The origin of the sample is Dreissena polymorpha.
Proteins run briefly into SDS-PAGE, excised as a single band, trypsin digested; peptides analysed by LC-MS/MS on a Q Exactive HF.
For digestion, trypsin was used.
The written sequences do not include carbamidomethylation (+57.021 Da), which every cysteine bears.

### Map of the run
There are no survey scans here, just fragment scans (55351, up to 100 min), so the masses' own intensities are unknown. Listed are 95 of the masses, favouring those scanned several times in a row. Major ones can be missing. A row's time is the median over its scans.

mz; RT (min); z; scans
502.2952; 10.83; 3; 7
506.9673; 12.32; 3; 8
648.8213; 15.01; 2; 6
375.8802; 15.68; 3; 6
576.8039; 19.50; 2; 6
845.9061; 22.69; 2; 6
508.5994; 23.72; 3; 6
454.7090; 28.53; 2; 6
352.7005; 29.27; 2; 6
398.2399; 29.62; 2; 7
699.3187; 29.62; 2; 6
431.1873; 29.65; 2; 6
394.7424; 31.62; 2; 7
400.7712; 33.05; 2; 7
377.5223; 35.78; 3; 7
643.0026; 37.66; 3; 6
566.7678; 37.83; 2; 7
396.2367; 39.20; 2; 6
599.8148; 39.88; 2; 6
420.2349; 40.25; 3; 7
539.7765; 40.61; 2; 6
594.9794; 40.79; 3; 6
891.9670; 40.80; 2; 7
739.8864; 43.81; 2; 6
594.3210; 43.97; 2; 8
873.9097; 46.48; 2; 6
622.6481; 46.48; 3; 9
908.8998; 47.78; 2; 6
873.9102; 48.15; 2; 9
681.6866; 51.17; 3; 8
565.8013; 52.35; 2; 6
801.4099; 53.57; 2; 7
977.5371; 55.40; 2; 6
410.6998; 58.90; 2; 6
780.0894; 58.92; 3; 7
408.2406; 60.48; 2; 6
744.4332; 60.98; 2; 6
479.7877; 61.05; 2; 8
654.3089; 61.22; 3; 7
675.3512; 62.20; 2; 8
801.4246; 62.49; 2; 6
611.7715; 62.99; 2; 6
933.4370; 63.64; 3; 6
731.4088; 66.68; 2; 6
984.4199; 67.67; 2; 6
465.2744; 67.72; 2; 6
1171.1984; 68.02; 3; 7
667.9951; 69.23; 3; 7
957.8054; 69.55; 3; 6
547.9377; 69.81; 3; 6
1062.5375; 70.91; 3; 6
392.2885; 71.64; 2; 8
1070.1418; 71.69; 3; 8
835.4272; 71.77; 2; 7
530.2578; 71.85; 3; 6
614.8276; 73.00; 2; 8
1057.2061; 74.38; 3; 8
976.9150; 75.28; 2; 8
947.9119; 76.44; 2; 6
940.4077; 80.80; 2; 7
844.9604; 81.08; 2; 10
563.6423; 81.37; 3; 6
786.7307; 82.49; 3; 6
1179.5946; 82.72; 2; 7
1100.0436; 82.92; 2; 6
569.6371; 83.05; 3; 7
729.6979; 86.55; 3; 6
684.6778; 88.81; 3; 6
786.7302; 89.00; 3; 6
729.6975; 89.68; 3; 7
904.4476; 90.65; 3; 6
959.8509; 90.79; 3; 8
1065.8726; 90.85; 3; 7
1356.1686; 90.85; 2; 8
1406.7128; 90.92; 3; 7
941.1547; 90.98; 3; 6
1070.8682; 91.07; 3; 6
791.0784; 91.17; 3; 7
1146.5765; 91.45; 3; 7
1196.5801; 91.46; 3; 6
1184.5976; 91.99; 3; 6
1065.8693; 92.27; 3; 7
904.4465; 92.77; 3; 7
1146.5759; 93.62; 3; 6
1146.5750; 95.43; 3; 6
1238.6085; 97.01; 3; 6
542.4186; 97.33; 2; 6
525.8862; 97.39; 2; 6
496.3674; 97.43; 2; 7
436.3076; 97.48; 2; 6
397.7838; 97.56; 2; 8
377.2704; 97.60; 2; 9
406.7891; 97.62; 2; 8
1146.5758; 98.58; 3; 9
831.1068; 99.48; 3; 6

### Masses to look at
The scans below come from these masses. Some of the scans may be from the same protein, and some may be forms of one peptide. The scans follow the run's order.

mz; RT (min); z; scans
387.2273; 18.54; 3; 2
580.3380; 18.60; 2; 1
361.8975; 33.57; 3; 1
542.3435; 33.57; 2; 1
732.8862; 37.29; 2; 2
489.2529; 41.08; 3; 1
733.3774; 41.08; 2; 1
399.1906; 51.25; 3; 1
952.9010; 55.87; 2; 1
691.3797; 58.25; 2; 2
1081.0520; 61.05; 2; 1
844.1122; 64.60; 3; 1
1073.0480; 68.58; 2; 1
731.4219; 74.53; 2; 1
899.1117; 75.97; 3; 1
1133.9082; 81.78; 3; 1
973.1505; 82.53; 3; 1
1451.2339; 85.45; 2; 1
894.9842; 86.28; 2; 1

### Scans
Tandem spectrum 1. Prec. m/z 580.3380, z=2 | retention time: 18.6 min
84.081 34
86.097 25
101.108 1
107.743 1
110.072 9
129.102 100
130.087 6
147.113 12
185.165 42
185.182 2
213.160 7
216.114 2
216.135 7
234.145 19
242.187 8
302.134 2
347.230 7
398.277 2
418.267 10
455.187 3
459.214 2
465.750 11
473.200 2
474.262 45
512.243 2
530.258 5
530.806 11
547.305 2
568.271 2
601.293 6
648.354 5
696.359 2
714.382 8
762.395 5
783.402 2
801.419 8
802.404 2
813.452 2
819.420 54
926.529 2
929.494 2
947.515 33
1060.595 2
First choice: VLKGNTEALSK
Certainty: 0.99
Close rivals: none in contention
Fragment annotation: y1 147.11, y2 234.15, y3 347.23, y4 418.27, y5 547.31, y6 648.35, y7 762.40, y8 819.42, y9 947.52, y9²⁺ 474.26, y10 1060.60, y10²⁺ 530.81, b2 213.16, b4 398.28, b8 813.45, b9 926.53, y1-H2O 129.10, y1-NH3 130.09, y2-H2O 216.14, y8-H2O 801.42, y8-NH3 802.40, y9-H2O 929.49, y9-NH3²⁺ 465.75, a2 185.17, internal LK 242.19, internal TEA 302.13, Imm-K-NH3 84.08, Imm-L/I 86.10, Imm-K 101.11

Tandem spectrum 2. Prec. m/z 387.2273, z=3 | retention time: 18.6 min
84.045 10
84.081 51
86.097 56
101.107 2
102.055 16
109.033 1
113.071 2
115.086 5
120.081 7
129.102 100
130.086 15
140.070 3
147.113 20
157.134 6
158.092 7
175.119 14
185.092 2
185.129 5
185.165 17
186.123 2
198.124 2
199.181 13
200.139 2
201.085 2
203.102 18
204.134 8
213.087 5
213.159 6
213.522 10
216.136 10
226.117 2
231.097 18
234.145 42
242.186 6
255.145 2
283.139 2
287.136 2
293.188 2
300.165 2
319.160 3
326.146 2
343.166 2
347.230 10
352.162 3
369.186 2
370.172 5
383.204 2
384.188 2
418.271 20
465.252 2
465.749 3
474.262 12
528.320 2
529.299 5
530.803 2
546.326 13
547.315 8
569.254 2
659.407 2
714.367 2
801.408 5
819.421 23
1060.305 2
Same neutral mass as scan 1, at another charge and at about the same time. Shared peaks include scan 1's y1, y2, y3, y4, y5, y8, y9²⁺ and y10²⁺.
First choice: VLKGNTEALSK
Certainty: 0.99
Close rivals: none in contention
Fragment annotation: y1 147.11, y2 234.15, y3 347.23, y4 418.27, y5 547.32, y8 819.42, y9²⁺ 474.26, y10²⁺ 530.80, b2 213.16, y1-H2O 129.10, y1-NH3 130.09, y2-H2O 216.14, y5-H2O 529.30, y8-H2O 801.41, y9-H2O²⁺ 465.25, y9-NH3²⁺ 465.75, a2 185.17, internal AL-CO 157.13, internal AL 185.13, internal KG 186.12, internal TE-CO 203.10, internal TE-H2O 213.09, internal TE 231.10, internal LK 242.19, internal KGN 300.17, Imm-E-H2O 84.05, Imm-K-NH3 84.08, Imm-L/I 86.10, Imm-K 101.11, Imm-E 102.06

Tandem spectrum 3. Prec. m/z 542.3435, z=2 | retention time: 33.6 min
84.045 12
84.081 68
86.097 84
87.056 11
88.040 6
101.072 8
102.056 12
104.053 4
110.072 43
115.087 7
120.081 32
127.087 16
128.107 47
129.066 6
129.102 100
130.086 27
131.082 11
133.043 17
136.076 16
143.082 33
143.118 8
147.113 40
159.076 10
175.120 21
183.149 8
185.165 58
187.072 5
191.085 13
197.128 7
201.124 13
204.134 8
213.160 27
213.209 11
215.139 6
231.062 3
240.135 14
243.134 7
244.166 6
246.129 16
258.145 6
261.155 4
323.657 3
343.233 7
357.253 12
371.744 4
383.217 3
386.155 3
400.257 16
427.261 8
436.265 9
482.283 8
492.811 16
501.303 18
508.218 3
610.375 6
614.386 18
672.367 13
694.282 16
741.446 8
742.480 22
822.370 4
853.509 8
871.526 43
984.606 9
First choice: VLEKLTGPVK
Certainty: 0.99
Close rivals: none in contention
Fragment annotation: y1 147.11, y3 343.23, y4 400.26, y5 501.30, y6 614.39, y7 742.48, y7²⁺ 371.74, y8 871.53, y8²⁺ 436.27, y9 984.61, y9²⁺ 492.81, b2 213.16, b7 741.45, y1-H2O 129.10, y1-NH3 130.09, y8-H2O 853.51, y8-H2O²⁺ 427.26, a2 185.17, Imm-E-H2O 84.05, Imm-K-NH3 84.08, Imm-L/I 86.10, Imm-E 102.06

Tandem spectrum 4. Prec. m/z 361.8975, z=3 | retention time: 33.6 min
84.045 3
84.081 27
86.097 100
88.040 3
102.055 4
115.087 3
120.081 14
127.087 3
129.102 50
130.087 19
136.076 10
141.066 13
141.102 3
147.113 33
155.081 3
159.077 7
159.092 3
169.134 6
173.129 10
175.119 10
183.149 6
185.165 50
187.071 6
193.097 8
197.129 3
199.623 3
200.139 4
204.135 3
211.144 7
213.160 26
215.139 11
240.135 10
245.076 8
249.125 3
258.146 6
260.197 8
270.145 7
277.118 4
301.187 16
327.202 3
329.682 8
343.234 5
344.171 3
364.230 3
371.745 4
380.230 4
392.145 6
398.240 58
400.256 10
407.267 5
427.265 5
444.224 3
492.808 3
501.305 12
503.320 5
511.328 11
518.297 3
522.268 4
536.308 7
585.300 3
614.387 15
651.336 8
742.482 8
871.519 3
Same neutral mass as scan 3, at another charge and at about the same time. Shared peaks include scan 3's y3, y4, y5, y6, y7, y7²⁺, y8 and y9²⁺.
First choice: VLEKLTGPVK
Certainty: 0.99
Close rivals: none in contention
Fragment annotation: y1 147.11, y3 343.23, y4 400.26, y5 501.31, y6 614.39, y7 742.48, y7²⁺ 371.75, y8 871.52, y9²⁺ 492.81, b2 213.16, y1-H2O 129.10, y1-NH3 130.09, y8-H2O²⁺ 427.27, a2 185.17, internal GP-CO 127.09, internal TG-H2O 141.07, internal GP 155.08, internal TG 159.08, internal PV-CO 169.13, internal PV 197.13, internal LT 215.14, internal EK-H2O 240.14, internal EK 258.15, Imm-E-H2O 84.05, Imm-K-NH3 84.08, Imm-L/I 86.10, Imm-E 102.06

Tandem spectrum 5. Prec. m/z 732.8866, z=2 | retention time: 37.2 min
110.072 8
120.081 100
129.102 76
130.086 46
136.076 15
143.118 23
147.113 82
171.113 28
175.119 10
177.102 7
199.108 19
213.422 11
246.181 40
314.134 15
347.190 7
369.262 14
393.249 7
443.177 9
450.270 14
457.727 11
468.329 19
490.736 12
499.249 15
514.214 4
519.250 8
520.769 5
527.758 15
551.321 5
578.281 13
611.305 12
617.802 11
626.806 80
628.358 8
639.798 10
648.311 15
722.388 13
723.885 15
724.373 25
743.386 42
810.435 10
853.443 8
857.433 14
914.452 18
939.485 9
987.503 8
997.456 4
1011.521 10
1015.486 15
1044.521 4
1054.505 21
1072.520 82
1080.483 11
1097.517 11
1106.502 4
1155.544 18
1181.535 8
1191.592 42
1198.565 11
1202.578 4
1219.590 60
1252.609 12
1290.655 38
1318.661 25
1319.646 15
First choice: RVIVCDNGTGFVK
Certainty: 0.99
Close rivals: none in contention
Fragment annotation: y1 147.11, y2 246.18, y3 393.25, y4 450.27, y5 551.32, y7 722.39, y9 997.46, b3 369.26, b4 468.33, b5 628.36, b6 743.39, b7 857.43, b8 914.45, b8²⁺ 457.73, b9 1015.49, b10 1072.52, b11 1219.59, b12 1318.66, y1-H2O 129.10, y1-NH3 130.09, y11-H2O 1191.59, y12-H2O 1290.66, b9-H2O²⁺ 499.25, b10-H2O 1054.51, b10-H2O²⁺ 527.76, b11-NH3 1202.58, a9 987.50, a10 1044.52, precursor-H2O²⁺ 723.89, precursor-NH3²⁺ 724.37, Imm-F 120.08

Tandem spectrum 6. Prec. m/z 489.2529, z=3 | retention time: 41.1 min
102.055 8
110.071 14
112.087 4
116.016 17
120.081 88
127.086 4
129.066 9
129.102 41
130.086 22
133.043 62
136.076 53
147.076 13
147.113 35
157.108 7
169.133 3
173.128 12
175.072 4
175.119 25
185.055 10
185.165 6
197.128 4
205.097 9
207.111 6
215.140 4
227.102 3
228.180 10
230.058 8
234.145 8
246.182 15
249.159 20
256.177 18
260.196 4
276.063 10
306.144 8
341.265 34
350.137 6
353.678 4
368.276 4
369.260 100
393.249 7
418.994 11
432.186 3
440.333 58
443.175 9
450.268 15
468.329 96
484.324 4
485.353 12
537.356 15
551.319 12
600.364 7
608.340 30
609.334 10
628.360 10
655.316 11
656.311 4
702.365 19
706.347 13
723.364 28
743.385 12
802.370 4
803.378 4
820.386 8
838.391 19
Against scan 5, this peptide measures about 0.98 Da heavier. Recurring here: that scan's b4, b5, b6, y1, y2, y3, y4 and y5. Moved by the same mass: that scan's y7 to 723.36.
First choice: RVIVCDN(+0.98)GTGFVK
Certainty: 0.99
Close rivals: none in contention
Fragment annotation: y1 147.11, y2 246.18, y3 393.25, y3²⁺ 197.13, y4 450.27, y5 551.32, y6 608.34, y7 723.36, y8 838.39, y12²⁺ 655.32, b2 256.18, b3 369.26, b4 468.33, b5 628.36, b6 743.39, y1-H2O 129.10, y1-NH3 130.09, y7-NH3 706.35, y7-NH3²⁺ 353.68, y8-H2O 820.39, b2-NH3²⁺ 120.08, a2 228.18, a3 341.27, a4 440.33, a5 600.36, internal GF 205.10, internal CD 276.06, internal TGF 306.14, Imm-R-NH3 112.09, Imm-C(cam) 133.04

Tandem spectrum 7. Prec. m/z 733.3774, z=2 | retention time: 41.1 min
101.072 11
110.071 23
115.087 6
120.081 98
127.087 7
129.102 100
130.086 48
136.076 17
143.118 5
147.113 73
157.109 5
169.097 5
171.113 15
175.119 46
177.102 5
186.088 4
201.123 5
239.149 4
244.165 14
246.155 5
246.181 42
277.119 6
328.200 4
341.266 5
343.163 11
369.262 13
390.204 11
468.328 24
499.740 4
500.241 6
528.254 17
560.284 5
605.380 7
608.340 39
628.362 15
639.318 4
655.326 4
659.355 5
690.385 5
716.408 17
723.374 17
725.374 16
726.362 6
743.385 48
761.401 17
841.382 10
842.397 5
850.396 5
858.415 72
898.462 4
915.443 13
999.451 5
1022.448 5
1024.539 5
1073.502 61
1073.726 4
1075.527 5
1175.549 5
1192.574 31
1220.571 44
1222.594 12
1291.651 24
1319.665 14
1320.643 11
The same neutral mass as scan 6, in a different charge state and at about the same time. Recurring here: scan 6's b4, b5, b6, y1, y2, y6, y7 and y12²⁺.
First choice: RVIVCDN(+0.98)GTGFVK
Certainty: 0.99
Close rivals: none in contention
Fragment annotation: y1 147.11, y2 246.18, y6 608.34, y7 723.37, y12²⁺ 655.33, b3 369.26, b4 468.33, b5 628.36, b6 743.39, b7 858.42, b8 915.44, b10 1073.50, b11 1220.57, y1-H2O 129.10, y1-NH3 130.09, y11-H2O 1192.57, y12-H2O 1291.65, b2-NH3 239.15, b6-H2O 725.37, b6-NH3 726.36, b7-NH3 841.38, b9-NH3 999.45, b9-H2O²⁺ 499.74, b10-H2O²⁺ 528.25, a3 341.27, Imm-F 120.08

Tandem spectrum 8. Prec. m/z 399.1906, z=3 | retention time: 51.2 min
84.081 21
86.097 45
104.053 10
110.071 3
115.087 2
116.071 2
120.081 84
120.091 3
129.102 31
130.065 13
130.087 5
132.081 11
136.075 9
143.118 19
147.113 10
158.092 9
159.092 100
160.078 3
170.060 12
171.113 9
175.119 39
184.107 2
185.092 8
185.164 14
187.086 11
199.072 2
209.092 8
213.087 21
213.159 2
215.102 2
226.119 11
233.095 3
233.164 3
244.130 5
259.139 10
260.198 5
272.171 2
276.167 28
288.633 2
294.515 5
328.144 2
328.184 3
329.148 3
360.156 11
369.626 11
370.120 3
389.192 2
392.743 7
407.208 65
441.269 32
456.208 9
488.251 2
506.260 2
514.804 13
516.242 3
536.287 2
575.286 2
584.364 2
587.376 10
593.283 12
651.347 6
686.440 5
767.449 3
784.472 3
First choice: DKPDFWMTR
Certainty: 0.99
Close rivals: none in contention
Fragment annotation: y1 175.12, y2 276.17, y3 407.21, y4 593.28, b2 244.13, b4 456.21, y1-NH3 158.09, y2-NH3 259.14, y3-H2O 389.19, y4-NH3²⁺ 288.63, b2-H2O 226.12, internal PD-CO 185.09, internal PD 213.09, internal MT 233.10, internal PDF 360.16, internal KPDF 488.25, Imm-K-NH3 84.08, Imm-M 104.05, Imm-F 120.08, Imm-W 159.09

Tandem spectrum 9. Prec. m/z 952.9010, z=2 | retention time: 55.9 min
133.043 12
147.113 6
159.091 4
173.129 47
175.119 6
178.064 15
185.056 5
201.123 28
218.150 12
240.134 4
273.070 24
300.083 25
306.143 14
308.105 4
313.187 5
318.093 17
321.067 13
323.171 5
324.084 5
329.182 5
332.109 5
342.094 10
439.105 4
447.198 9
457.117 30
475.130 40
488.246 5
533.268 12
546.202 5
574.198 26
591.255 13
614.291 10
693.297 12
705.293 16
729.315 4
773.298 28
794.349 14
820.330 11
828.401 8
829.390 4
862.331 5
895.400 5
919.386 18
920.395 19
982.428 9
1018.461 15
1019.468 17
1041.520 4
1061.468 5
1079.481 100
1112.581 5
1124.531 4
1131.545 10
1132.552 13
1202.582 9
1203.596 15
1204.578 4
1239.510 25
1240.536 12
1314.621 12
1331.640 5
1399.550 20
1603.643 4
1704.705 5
First choice: TVTGFCCPSTTCWEAK
Certainty: 0.99
Close rivals: none in contention
Fragment annotation: y1 147.11, y2 218.15, y4 533.27, y5 693.30, y6 794.35, y7 895.40, y8 982.43, y9 1079.48, y10 1239.51, y11 1399.55, y13 1603.64, b2 201.12, y3-H2O 329.18, y9-H2O 1061.47, b5-H2O 488.25, a2 173.13, internal TGF 306.14, Imm-C(cam) 133.04, Imm-W 159.09

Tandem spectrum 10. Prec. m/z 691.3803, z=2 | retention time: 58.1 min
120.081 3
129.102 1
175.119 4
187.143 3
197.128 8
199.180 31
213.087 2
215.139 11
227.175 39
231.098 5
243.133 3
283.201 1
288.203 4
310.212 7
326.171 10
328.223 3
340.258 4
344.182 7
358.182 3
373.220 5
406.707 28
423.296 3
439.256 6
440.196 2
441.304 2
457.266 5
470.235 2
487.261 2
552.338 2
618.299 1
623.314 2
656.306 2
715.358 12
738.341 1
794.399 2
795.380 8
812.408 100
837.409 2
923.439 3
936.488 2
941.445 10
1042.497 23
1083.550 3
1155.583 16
First choice: ILLTEPPMNPTR
Certainty: 0.99
Close rivals: none in contention
Fragment annotation: y1 175.12, y3 373.22, y4 487.26, y5 618.30, y6 715.36, y6²⁺ 358.18, y7 812.41, y7²⁺ 406.71, y8 941.45, y9 1042.50, y10 1155.58, b2 227.18, b3 340.26, b4 441.30, y4-NH3 470.24, y7-H2O 794.40, y7-NH3 795.38, y8-H2O 923.44, b4-H2O 423.30, b5-H2O 552.34, a2 199.18, internal LT-CO 187.14, internal LT-H2O 197.13, internal TE-H2O 213.09, internal LT 215.14, internal TE 231.10, internal LLT-H2O 310.21, internal LTE-H2O 326.17, internal LLT 328.22, internal LTE 344.18, internal PPMN 440.20, internal LLTE 457.27

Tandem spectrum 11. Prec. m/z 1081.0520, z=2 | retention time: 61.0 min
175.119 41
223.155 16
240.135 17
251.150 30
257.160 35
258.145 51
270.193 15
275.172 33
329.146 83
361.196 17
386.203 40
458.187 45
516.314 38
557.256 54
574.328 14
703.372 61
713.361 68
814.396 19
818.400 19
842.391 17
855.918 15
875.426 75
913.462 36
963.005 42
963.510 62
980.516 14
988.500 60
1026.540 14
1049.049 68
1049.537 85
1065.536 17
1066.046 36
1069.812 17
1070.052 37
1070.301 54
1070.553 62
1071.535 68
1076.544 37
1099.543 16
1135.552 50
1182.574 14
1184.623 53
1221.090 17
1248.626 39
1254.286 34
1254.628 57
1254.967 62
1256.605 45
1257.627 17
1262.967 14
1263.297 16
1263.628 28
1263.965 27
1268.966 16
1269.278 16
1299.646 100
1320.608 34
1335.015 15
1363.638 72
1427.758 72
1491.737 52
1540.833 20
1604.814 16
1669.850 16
First choice: VNDVEIKDIM(+15.99)IGDEASQLR
Certainty: 0.90
Close rivals: none in contention
Fragment annotation: y1 175.12, y5 574.33, y6 703.37, y7 818.40, y8 875.43, y9 988.50, y10 1135.55, y11 1248.63, y12 1363.64, y13 1491.74, y14 1604.81, b3 329.15, b5 557.26, b8 913.46, b9 1026.54, y2-H2O 270.19, y10-CH4SO 1071.54, y11-CH4SO 1184.62, y12-CH4SO 1299.65, y14-CH4SO 1540.83, precursor-CH4SO²⁺ 1049.05, internal NDVE 458.19

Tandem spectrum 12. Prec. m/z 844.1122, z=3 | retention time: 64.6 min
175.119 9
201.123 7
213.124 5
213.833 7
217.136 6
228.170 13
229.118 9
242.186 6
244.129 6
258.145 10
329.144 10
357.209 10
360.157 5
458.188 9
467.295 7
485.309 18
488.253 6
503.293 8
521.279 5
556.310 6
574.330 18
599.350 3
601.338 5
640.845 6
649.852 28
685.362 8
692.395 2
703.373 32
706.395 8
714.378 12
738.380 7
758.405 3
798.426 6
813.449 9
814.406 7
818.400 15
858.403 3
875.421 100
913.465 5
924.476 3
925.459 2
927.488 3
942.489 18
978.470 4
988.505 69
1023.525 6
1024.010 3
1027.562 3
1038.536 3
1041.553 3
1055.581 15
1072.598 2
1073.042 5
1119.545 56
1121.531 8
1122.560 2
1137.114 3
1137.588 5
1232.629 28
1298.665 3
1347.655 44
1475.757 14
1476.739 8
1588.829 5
Against scan 11, the neutral mass is about 369.23 Da heavier. The peaks in common include that scan's y1, y5, y6, y7, y8 and y9.
First choice: SAVKVNDVEIKDIMIGDEASQLR
Certainty: 0.99
Close rivals: none in contention
Fragment annotation: y1 175.12, y4 503.29, y5 574.33, y6 703.37, y7 818.40, y8 875.42, y9 988.51, y10 1119.55, y11 1232.63, y12 1347.66, y13 1475.76, y13²⁺ 738.38, y14 1588.83, y19²⁺ 1073.04, b3 258.15, b5 485.31, b6 599.35, b7 714.38, b8 813.45, b9 942.49, b10 1055.58, b12²⁺ 649.85, b13²⁺ 706.40, y6-H2O 685.36, b5-H2O 467.30, b9-H2O 924.48, b9-NH3 925.46, b10-NH3 1038.54, b12-H2O²⁺ 640.85, internal VE-CO 201.12, internal VK 228.17, internal VE 229.12, internal IK 242.19, internal KD 244.13, internal VND 329.14, internal DIM 360.16, internal NDVE 458.19, internal KDIM 488.25

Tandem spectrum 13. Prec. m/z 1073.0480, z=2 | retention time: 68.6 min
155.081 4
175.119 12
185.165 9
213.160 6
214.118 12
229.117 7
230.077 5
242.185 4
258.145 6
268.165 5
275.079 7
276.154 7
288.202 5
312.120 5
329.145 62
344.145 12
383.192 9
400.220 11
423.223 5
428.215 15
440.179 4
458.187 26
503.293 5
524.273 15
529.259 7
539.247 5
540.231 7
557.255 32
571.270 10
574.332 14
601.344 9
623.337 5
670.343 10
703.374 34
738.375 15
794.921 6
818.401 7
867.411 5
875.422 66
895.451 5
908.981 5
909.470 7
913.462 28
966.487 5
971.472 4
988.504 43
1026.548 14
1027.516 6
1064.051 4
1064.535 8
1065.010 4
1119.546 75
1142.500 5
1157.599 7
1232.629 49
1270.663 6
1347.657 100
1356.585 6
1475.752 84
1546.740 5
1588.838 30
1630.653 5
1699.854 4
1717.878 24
Compared with scan 11, the neutral mass is about 16.01 Da lighter. The peaks in common include scan 11's b8, b9, y1, y5, y6, y7, y8 and y9. Moved by the same mass: that scan's y10 to 1119.55, y11 to 1232.63, y12 to 1347.66, y13 to 1475.75, y14 to 1588.84.
First choice: VNDVEIKDIMIGDEASQLR
Certainty: 0.99
Close rivals: none in contention
Fragment annotation: y1 175.12, y2 288.20, y4 503.29, y5 574.33, y6 703.37, y7 818.40, y8 875.42, y9 988.50, y10 1119.55, y11 1232.63, y12 1347.66, y13 1475.75, y13²⁺ 738.38, y14 1588.84, y14²⁺ 794.92, y15 1717.88, y16²⁺ 908.98, y17²⁺ 966.49, b2 214.12, b3 329.15, b4 428.22, b5 557.26, b6 670.34, b8 913.46, b9 1026.55, b10 1157.60, b11 1270.66, y9-NH3 971.47, y15-H2O 1699.85, b3-NH3 312.12, b5-H2O 539.25, b5-NH3 540.23, b8-H2O 895.45, a4 400.22, a5 529.26, precursor-H2O²⁺ 1064.05, precursor-NH3²⁺ 1064.54, internal VE 229.12, internal ND 230.08, internal IK 242.19, internal DVE 344.15, internal NDVE 458.19

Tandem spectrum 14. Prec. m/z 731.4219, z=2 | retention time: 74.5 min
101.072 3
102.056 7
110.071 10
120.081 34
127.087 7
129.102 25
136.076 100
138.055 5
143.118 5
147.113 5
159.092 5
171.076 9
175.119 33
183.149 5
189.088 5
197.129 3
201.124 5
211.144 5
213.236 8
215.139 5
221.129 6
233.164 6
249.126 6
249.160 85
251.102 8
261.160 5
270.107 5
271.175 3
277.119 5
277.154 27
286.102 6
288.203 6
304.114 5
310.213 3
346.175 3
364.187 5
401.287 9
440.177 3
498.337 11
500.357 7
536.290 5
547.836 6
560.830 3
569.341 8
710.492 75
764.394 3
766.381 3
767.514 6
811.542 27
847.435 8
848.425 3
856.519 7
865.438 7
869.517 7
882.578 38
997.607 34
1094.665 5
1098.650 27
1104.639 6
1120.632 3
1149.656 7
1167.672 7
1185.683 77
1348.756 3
First choice: LYSTDATPIVLLR
Certainty: 0.99
Close rivals: none in contention
Fragment annotation: y1 175.12, y2 288.20, y3 401.29, y4 500.36, y6 710.49, y7 811.54, y8 882.58, y9 997.61, y10 1098.65, y11 1185.68, y12 1348.76, b2 277.15, b3 364.19, y2-NH3 271.18, y11-H2O 1167.67, b3-H2O 346.18, a2 249.16, internal ST-H2O 171.08, internal PI-CO 183.15, internal ST 189.09, internal PI 211.14, internal YS 251.10, internal STD-H2O 286.10, internal STD 304.11, internal PIV 310.21, Imm-Y 136.08

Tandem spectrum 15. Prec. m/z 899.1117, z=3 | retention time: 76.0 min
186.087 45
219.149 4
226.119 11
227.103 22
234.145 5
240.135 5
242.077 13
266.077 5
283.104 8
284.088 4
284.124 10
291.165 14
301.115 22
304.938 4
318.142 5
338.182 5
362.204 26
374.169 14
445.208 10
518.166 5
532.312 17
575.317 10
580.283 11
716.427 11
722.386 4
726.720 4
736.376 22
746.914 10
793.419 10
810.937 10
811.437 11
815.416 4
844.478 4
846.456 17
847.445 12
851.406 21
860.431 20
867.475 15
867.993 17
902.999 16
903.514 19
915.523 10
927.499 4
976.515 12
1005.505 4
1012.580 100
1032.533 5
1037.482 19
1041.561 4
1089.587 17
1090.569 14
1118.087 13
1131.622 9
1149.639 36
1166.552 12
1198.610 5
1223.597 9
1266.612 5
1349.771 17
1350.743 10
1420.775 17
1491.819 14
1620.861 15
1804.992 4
First choice: NADCGPEFALEAASLHPAQALGIAGSK
Certainty: 0.99
Close rivals: none in contention
Fragment annotation: y2 234.15, y3 291.17, y4 362.20, y6 532.31, y8 716.43, y9 844.48, y10 915.52, y11 1012.58, y12 1149.64, y12²⁺ 575.32, y14 1349.77, y15 1420.78, y16 1491.82, y17 1620.86, y17²⁺ 810.94, y18²⁺ 867.48, y19 1804.99, y19²⁺ 903.00, y20²⁺ 976.52, y22²⁺ 1089.59, y23²⁺ 1118.09, b2 186.09, b3 301.12, b5 518.17, y12-H2O 1131.62, y21-NH3²⁺ 1032.53, b3-H2O 283.10, b3-NH3 284.09, b26-NH3²⁺ 1266.61, internal PE 227.10, internal GPE 284.12, internal SLH 338.18, internal PEF 374.17, internal PEFA 445.21, y17²⁺+i 811.44

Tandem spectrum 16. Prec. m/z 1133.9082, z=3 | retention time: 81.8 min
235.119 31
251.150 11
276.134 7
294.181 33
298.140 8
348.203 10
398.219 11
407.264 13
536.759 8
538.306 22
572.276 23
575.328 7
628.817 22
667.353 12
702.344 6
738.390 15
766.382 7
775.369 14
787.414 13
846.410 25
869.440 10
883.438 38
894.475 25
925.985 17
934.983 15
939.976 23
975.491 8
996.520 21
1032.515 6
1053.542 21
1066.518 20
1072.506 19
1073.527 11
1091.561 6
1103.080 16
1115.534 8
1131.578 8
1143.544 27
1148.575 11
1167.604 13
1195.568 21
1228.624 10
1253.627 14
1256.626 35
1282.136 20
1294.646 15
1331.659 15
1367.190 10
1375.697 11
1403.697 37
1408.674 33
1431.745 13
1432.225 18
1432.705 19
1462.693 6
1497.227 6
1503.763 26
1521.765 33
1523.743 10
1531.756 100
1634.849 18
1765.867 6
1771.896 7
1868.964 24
First choice: VGGERFEAPEALFQPHLINVEGDGVAEMLFK
Certainty: 0.99
Close rivals: none in contention
Fragment annotation: y2 294.18, y3 407.26, y4 538.31, y5 667.35, y6 738.39, y8 894.48, y10 1066.52, y11 1195.57, y12 1294.65, y13 1408.67, y14 1521.77, y15 1634.85, y16 1771.90, y17 1868.96, y17²⁺ 934.98, b7 775.37, b8 846.41, b10 1072.51, b10²⁺ 536.76, b11 1143.54, b11²⁺ 572.28, b12 1256.63, b12²⁺ 628.82, b13 1403.70, b13²⁺ 702.34, b14 1531.76, b14²⁺ 766.38, b16 1765.87, b16²⁺ 883.44, b17²⁺ 939.98, b18²⁺ 996.52, b19²⁺ 1053.54, b20²⁺ 1103.08, b21²⁺ 1167.60, b23²⁺ 1253.63, b24²⁺ 1282.14, b25²⁺ 1331.66, b26²⁺ 1367.19, b28²⁺ 1497.23, y14-H2O 1503.76, y17-H2O²⁺ 925.99, a13 1375.70, internal PH 235.12, internal HL 251.15, internal FQ 276.13, internal EAP 298.14, internal PHL 348.20, internal PHLIN 575.33

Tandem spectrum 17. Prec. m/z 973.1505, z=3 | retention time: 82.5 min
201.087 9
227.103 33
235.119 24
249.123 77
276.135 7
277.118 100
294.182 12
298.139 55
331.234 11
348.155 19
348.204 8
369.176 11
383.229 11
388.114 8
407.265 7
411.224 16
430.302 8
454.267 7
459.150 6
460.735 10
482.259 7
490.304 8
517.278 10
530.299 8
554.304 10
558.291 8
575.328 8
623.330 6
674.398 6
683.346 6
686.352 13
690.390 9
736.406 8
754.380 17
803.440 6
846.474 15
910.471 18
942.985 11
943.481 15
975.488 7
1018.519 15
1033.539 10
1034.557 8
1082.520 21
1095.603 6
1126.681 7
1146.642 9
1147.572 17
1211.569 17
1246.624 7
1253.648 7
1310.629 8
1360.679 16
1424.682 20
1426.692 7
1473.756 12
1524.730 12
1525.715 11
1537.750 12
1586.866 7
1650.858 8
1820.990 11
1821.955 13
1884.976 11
First choice: FEAPEALFQPHLINVEGDGVAEM(+15.99)LFK
Certainty: 0.99
Close rivals: none in contention
Fragment annotation: y2 294.18, y3 407.27, y4 554.30, y5 683.35, y6 754.38, y8 910.47, y10 1082.52, y11 1211.57, y12 1310.63, y13 1424.68, y14 1537.75, y15 1650.86, y17 1884.98, y17²⁺ 942.99, b2 277.12, b3 348.16, y4-CH4SO 490.30, y6-NH3²⁺ 369.18, y8-CH4SO 846.47, y10-CH4SO 1018.52, y11-CH4SO 1147.57, y13-CH4SO 1360.68, y14-CH4SO 1473.76, a2 249.12, internal EA 201.09, internal PE 227.10, internal PH 235.12, internal FQ 276.14, internal EAP 298.14, internal PHL 348.20, internal PEAL 411.22, internal PEALF 558.29, internal PHLIN 575.33, internal PHLINV 674.40, internal PEALFQ 686.35, y17²⁺+i 943.48

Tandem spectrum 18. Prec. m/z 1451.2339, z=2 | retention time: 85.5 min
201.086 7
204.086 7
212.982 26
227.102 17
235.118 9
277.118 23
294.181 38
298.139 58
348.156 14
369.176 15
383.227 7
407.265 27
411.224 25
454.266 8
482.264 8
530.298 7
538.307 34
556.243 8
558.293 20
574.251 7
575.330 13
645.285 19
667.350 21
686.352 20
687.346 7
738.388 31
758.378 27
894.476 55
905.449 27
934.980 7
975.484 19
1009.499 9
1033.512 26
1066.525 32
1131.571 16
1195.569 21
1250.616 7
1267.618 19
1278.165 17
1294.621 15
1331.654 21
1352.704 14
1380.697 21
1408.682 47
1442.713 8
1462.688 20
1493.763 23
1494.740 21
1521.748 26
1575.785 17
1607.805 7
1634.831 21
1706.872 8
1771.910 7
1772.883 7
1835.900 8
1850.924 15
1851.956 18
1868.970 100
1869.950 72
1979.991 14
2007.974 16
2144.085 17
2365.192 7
Compared with scan 17, this peptide measures about 15.98 Da lighter. Shared peaks include scan 17's b2, b3, y2 and y3. Moved by the same mass: scan 17's y6 to 738.39, y8 to 894.48, y10 to 1066.53, y11 to 1195.57, y13 to 1408.68.
First choice: FEAPEALFQPHLINVEGDGVAEMLFK
Certainty: 0.99
Close rivals: none in contention
Fragment annotation: y2 294.18, y3 407.27, y4 538.31, y5 667.35, y6 738.39, y8 894.48, y9 1009.50, y10 1066.53, y11 1195.57, y12 1294.62, y13 1408.68, y14 1521.75, y15 1634.83, y16 1771.91, y17 1868.97, y17²⁺ 934.98, y19 2144.09, b2 277.12, b3 348.16, b5 574.25, b6 645.29, b7 758.38, b8 905.45, b9 1033.51, b11 1267.62, b12 1380.70, b13 1493.76, b14 1607.81, b15 1706.87, b16 1835.90, b18 2007.97, y17-H2O 1850.92, y17-NH3 1851.96, y18-NH3 1979.99, b5-H2O 556.24, a12 1352.70, precursor-NH3²⁺ 1442.71, internal EA 201.09, internal PE 227.10, internal PH 235.12, internal EAP 298.14, internal APEA 369.18, internal PEAL 411.22, internal PEALF 558.29, internal PHLIN 575.33, internal PEALFQ 686.35

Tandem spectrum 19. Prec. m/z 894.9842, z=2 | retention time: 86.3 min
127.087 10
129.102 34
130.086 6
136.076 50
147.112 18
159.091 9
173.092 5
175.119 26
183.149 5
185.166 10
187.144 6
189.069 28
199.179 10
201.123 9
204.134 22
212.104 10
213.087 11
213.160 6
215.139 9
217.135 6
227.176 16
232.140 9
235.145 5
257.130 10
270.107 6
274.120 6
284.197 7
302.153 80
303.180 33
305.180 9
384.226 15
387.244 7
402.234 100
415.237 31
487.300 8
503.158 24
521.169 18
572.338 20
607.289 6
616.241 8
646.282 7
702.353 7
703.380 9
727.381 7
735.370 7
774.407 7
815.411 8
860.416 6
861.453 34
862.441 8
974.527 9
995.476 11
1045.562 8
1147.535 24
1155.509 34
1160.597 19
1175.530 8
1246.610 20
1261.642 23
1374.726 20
First choice: GMILITDAISAMGLPTGK
Certainty: 0.99
Close rivals: none in contention
Fragment annotation: y1 147.11, y2 204.13, y3 305.18, y4 402.23, y6 572.34, y7 703.38, y8 774.41, y9 861.45, y10 974.53, y11 1045.56, y12 1160.60, y13 1261.64, y14 1374.73, b2 189.07, b3 302.15, b4 415.24, y1-H2O 129.10, y1-NH3 130.09, y4-H2O 384.23, a4 387.24, internal IT-CO 187.14, internal IL-CO 199.18, internal IS 201.12, internal IT 215.14, internal IL 227.18

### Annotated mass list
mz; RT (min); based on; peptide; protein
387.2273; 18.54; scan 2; VLKGNTEALSK; Actin-related protein 2 (A0A9D3Z2V3)
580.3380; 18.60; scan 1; VLKGNTEALSK; Actin-related protein 2 (A0A9D3Z2V3)
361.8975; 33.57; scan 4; VLEKLTGPVK; Actin-related protein 2 (A0A9D3Z2V3)
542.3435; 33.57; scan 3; VLEKLTGPVK; Actin-related protein 2 (A0A9D3Z2V3)
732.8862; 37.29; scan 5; RVIVCDNGTGFVK; Actin-related protein 2 (A0A9D3Z2V3)
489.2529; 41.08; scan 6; RVIVCDN(+0.98)GTGFVK; Actin-related protein 2 (A0A9D3Z2V3)
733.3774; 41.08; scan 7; RVIVCDN(+0.98)GTGFVK; Actin-related protein 2 (A0A9D3Z2V3)
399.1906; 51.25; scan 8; DKPDFWMTR; Actin-related protein 2 (A0A9D3Z2V3)
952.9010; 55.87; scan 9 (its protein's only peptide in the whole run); TVTGFCCPSTTCWEAK; Uncharacterized protein (A0A9D3Y691) (rests on one peptide)
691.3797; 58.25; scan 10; ILLTEPPMNPTR; Actin-related protein 2 (A0A9D3Z2V3)
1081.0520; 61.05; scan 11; VNDVEIKDIM(+15.99)IGDEASQLR; Actin-related protein 2 (A0A9D3Z2V3)
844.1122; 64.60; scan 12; SAVKVNDVEIKDIMIGDEASQLR; Actin-related protein 2 (A0A9D3Z2V3)
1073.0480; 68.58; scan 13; VNDVEIKDIMIGDEASQLR; Actin-related protein 2 (A0A9D3Z2V3)
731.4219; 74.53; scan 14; LYSTDATPIVLLR; Ubiquinone biosynthesis monooxygenase COQ6, mitochondrial (A0A9D4L7U5)
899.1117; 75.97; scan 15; NADCGPEFALEAASLHPAQALGIAGSK; N-acetylglucosamine-6-phosphate deacetylase (A0A9D4KNJ3)
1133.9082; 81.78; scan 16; VGGERFEAPEALFQPHLINVEGDGVAEMLFK; Actin-related protein 2 (A0A9D3Z2V3)
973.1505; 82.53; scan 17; FEAPEALFQPHLINVEGDGVAEM(+15.99)LFK; Actin-related protein 2 (A0A9D3Z2V3)
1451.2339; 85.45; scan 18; FEAPEALFQPHLINVEGDGVAEMLFK; Actin-related protein 2 (A0A9D3Z2V3)
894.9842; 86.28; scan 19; GMILITDAISAMGLPTGK; N-acetylglucosamine-6-phosphate deacetylase (A0A9D4KNJ3)

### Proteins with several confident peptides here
- Scans 1, 2, 3, 4, 5, 6, 7, 8, 10, 11, 12, 13, 16, 17 and 18: 9 peptides of Actin-related protein 2 (DPMN_071390, A0A9D3Z2V3). These scans cover residues 7-19, 43-65, 107-118, 254-284, 329-339, 367-375 and 385-394 of its 394 residues.
- Scans 15 and 19: 2 peptides of N-acetylglucosamine-6-phosphate deacetylase (DPMN_116728, A0A9D4KNJ3). These scans cover residues 283-300 and 340-366 of its 405 residues.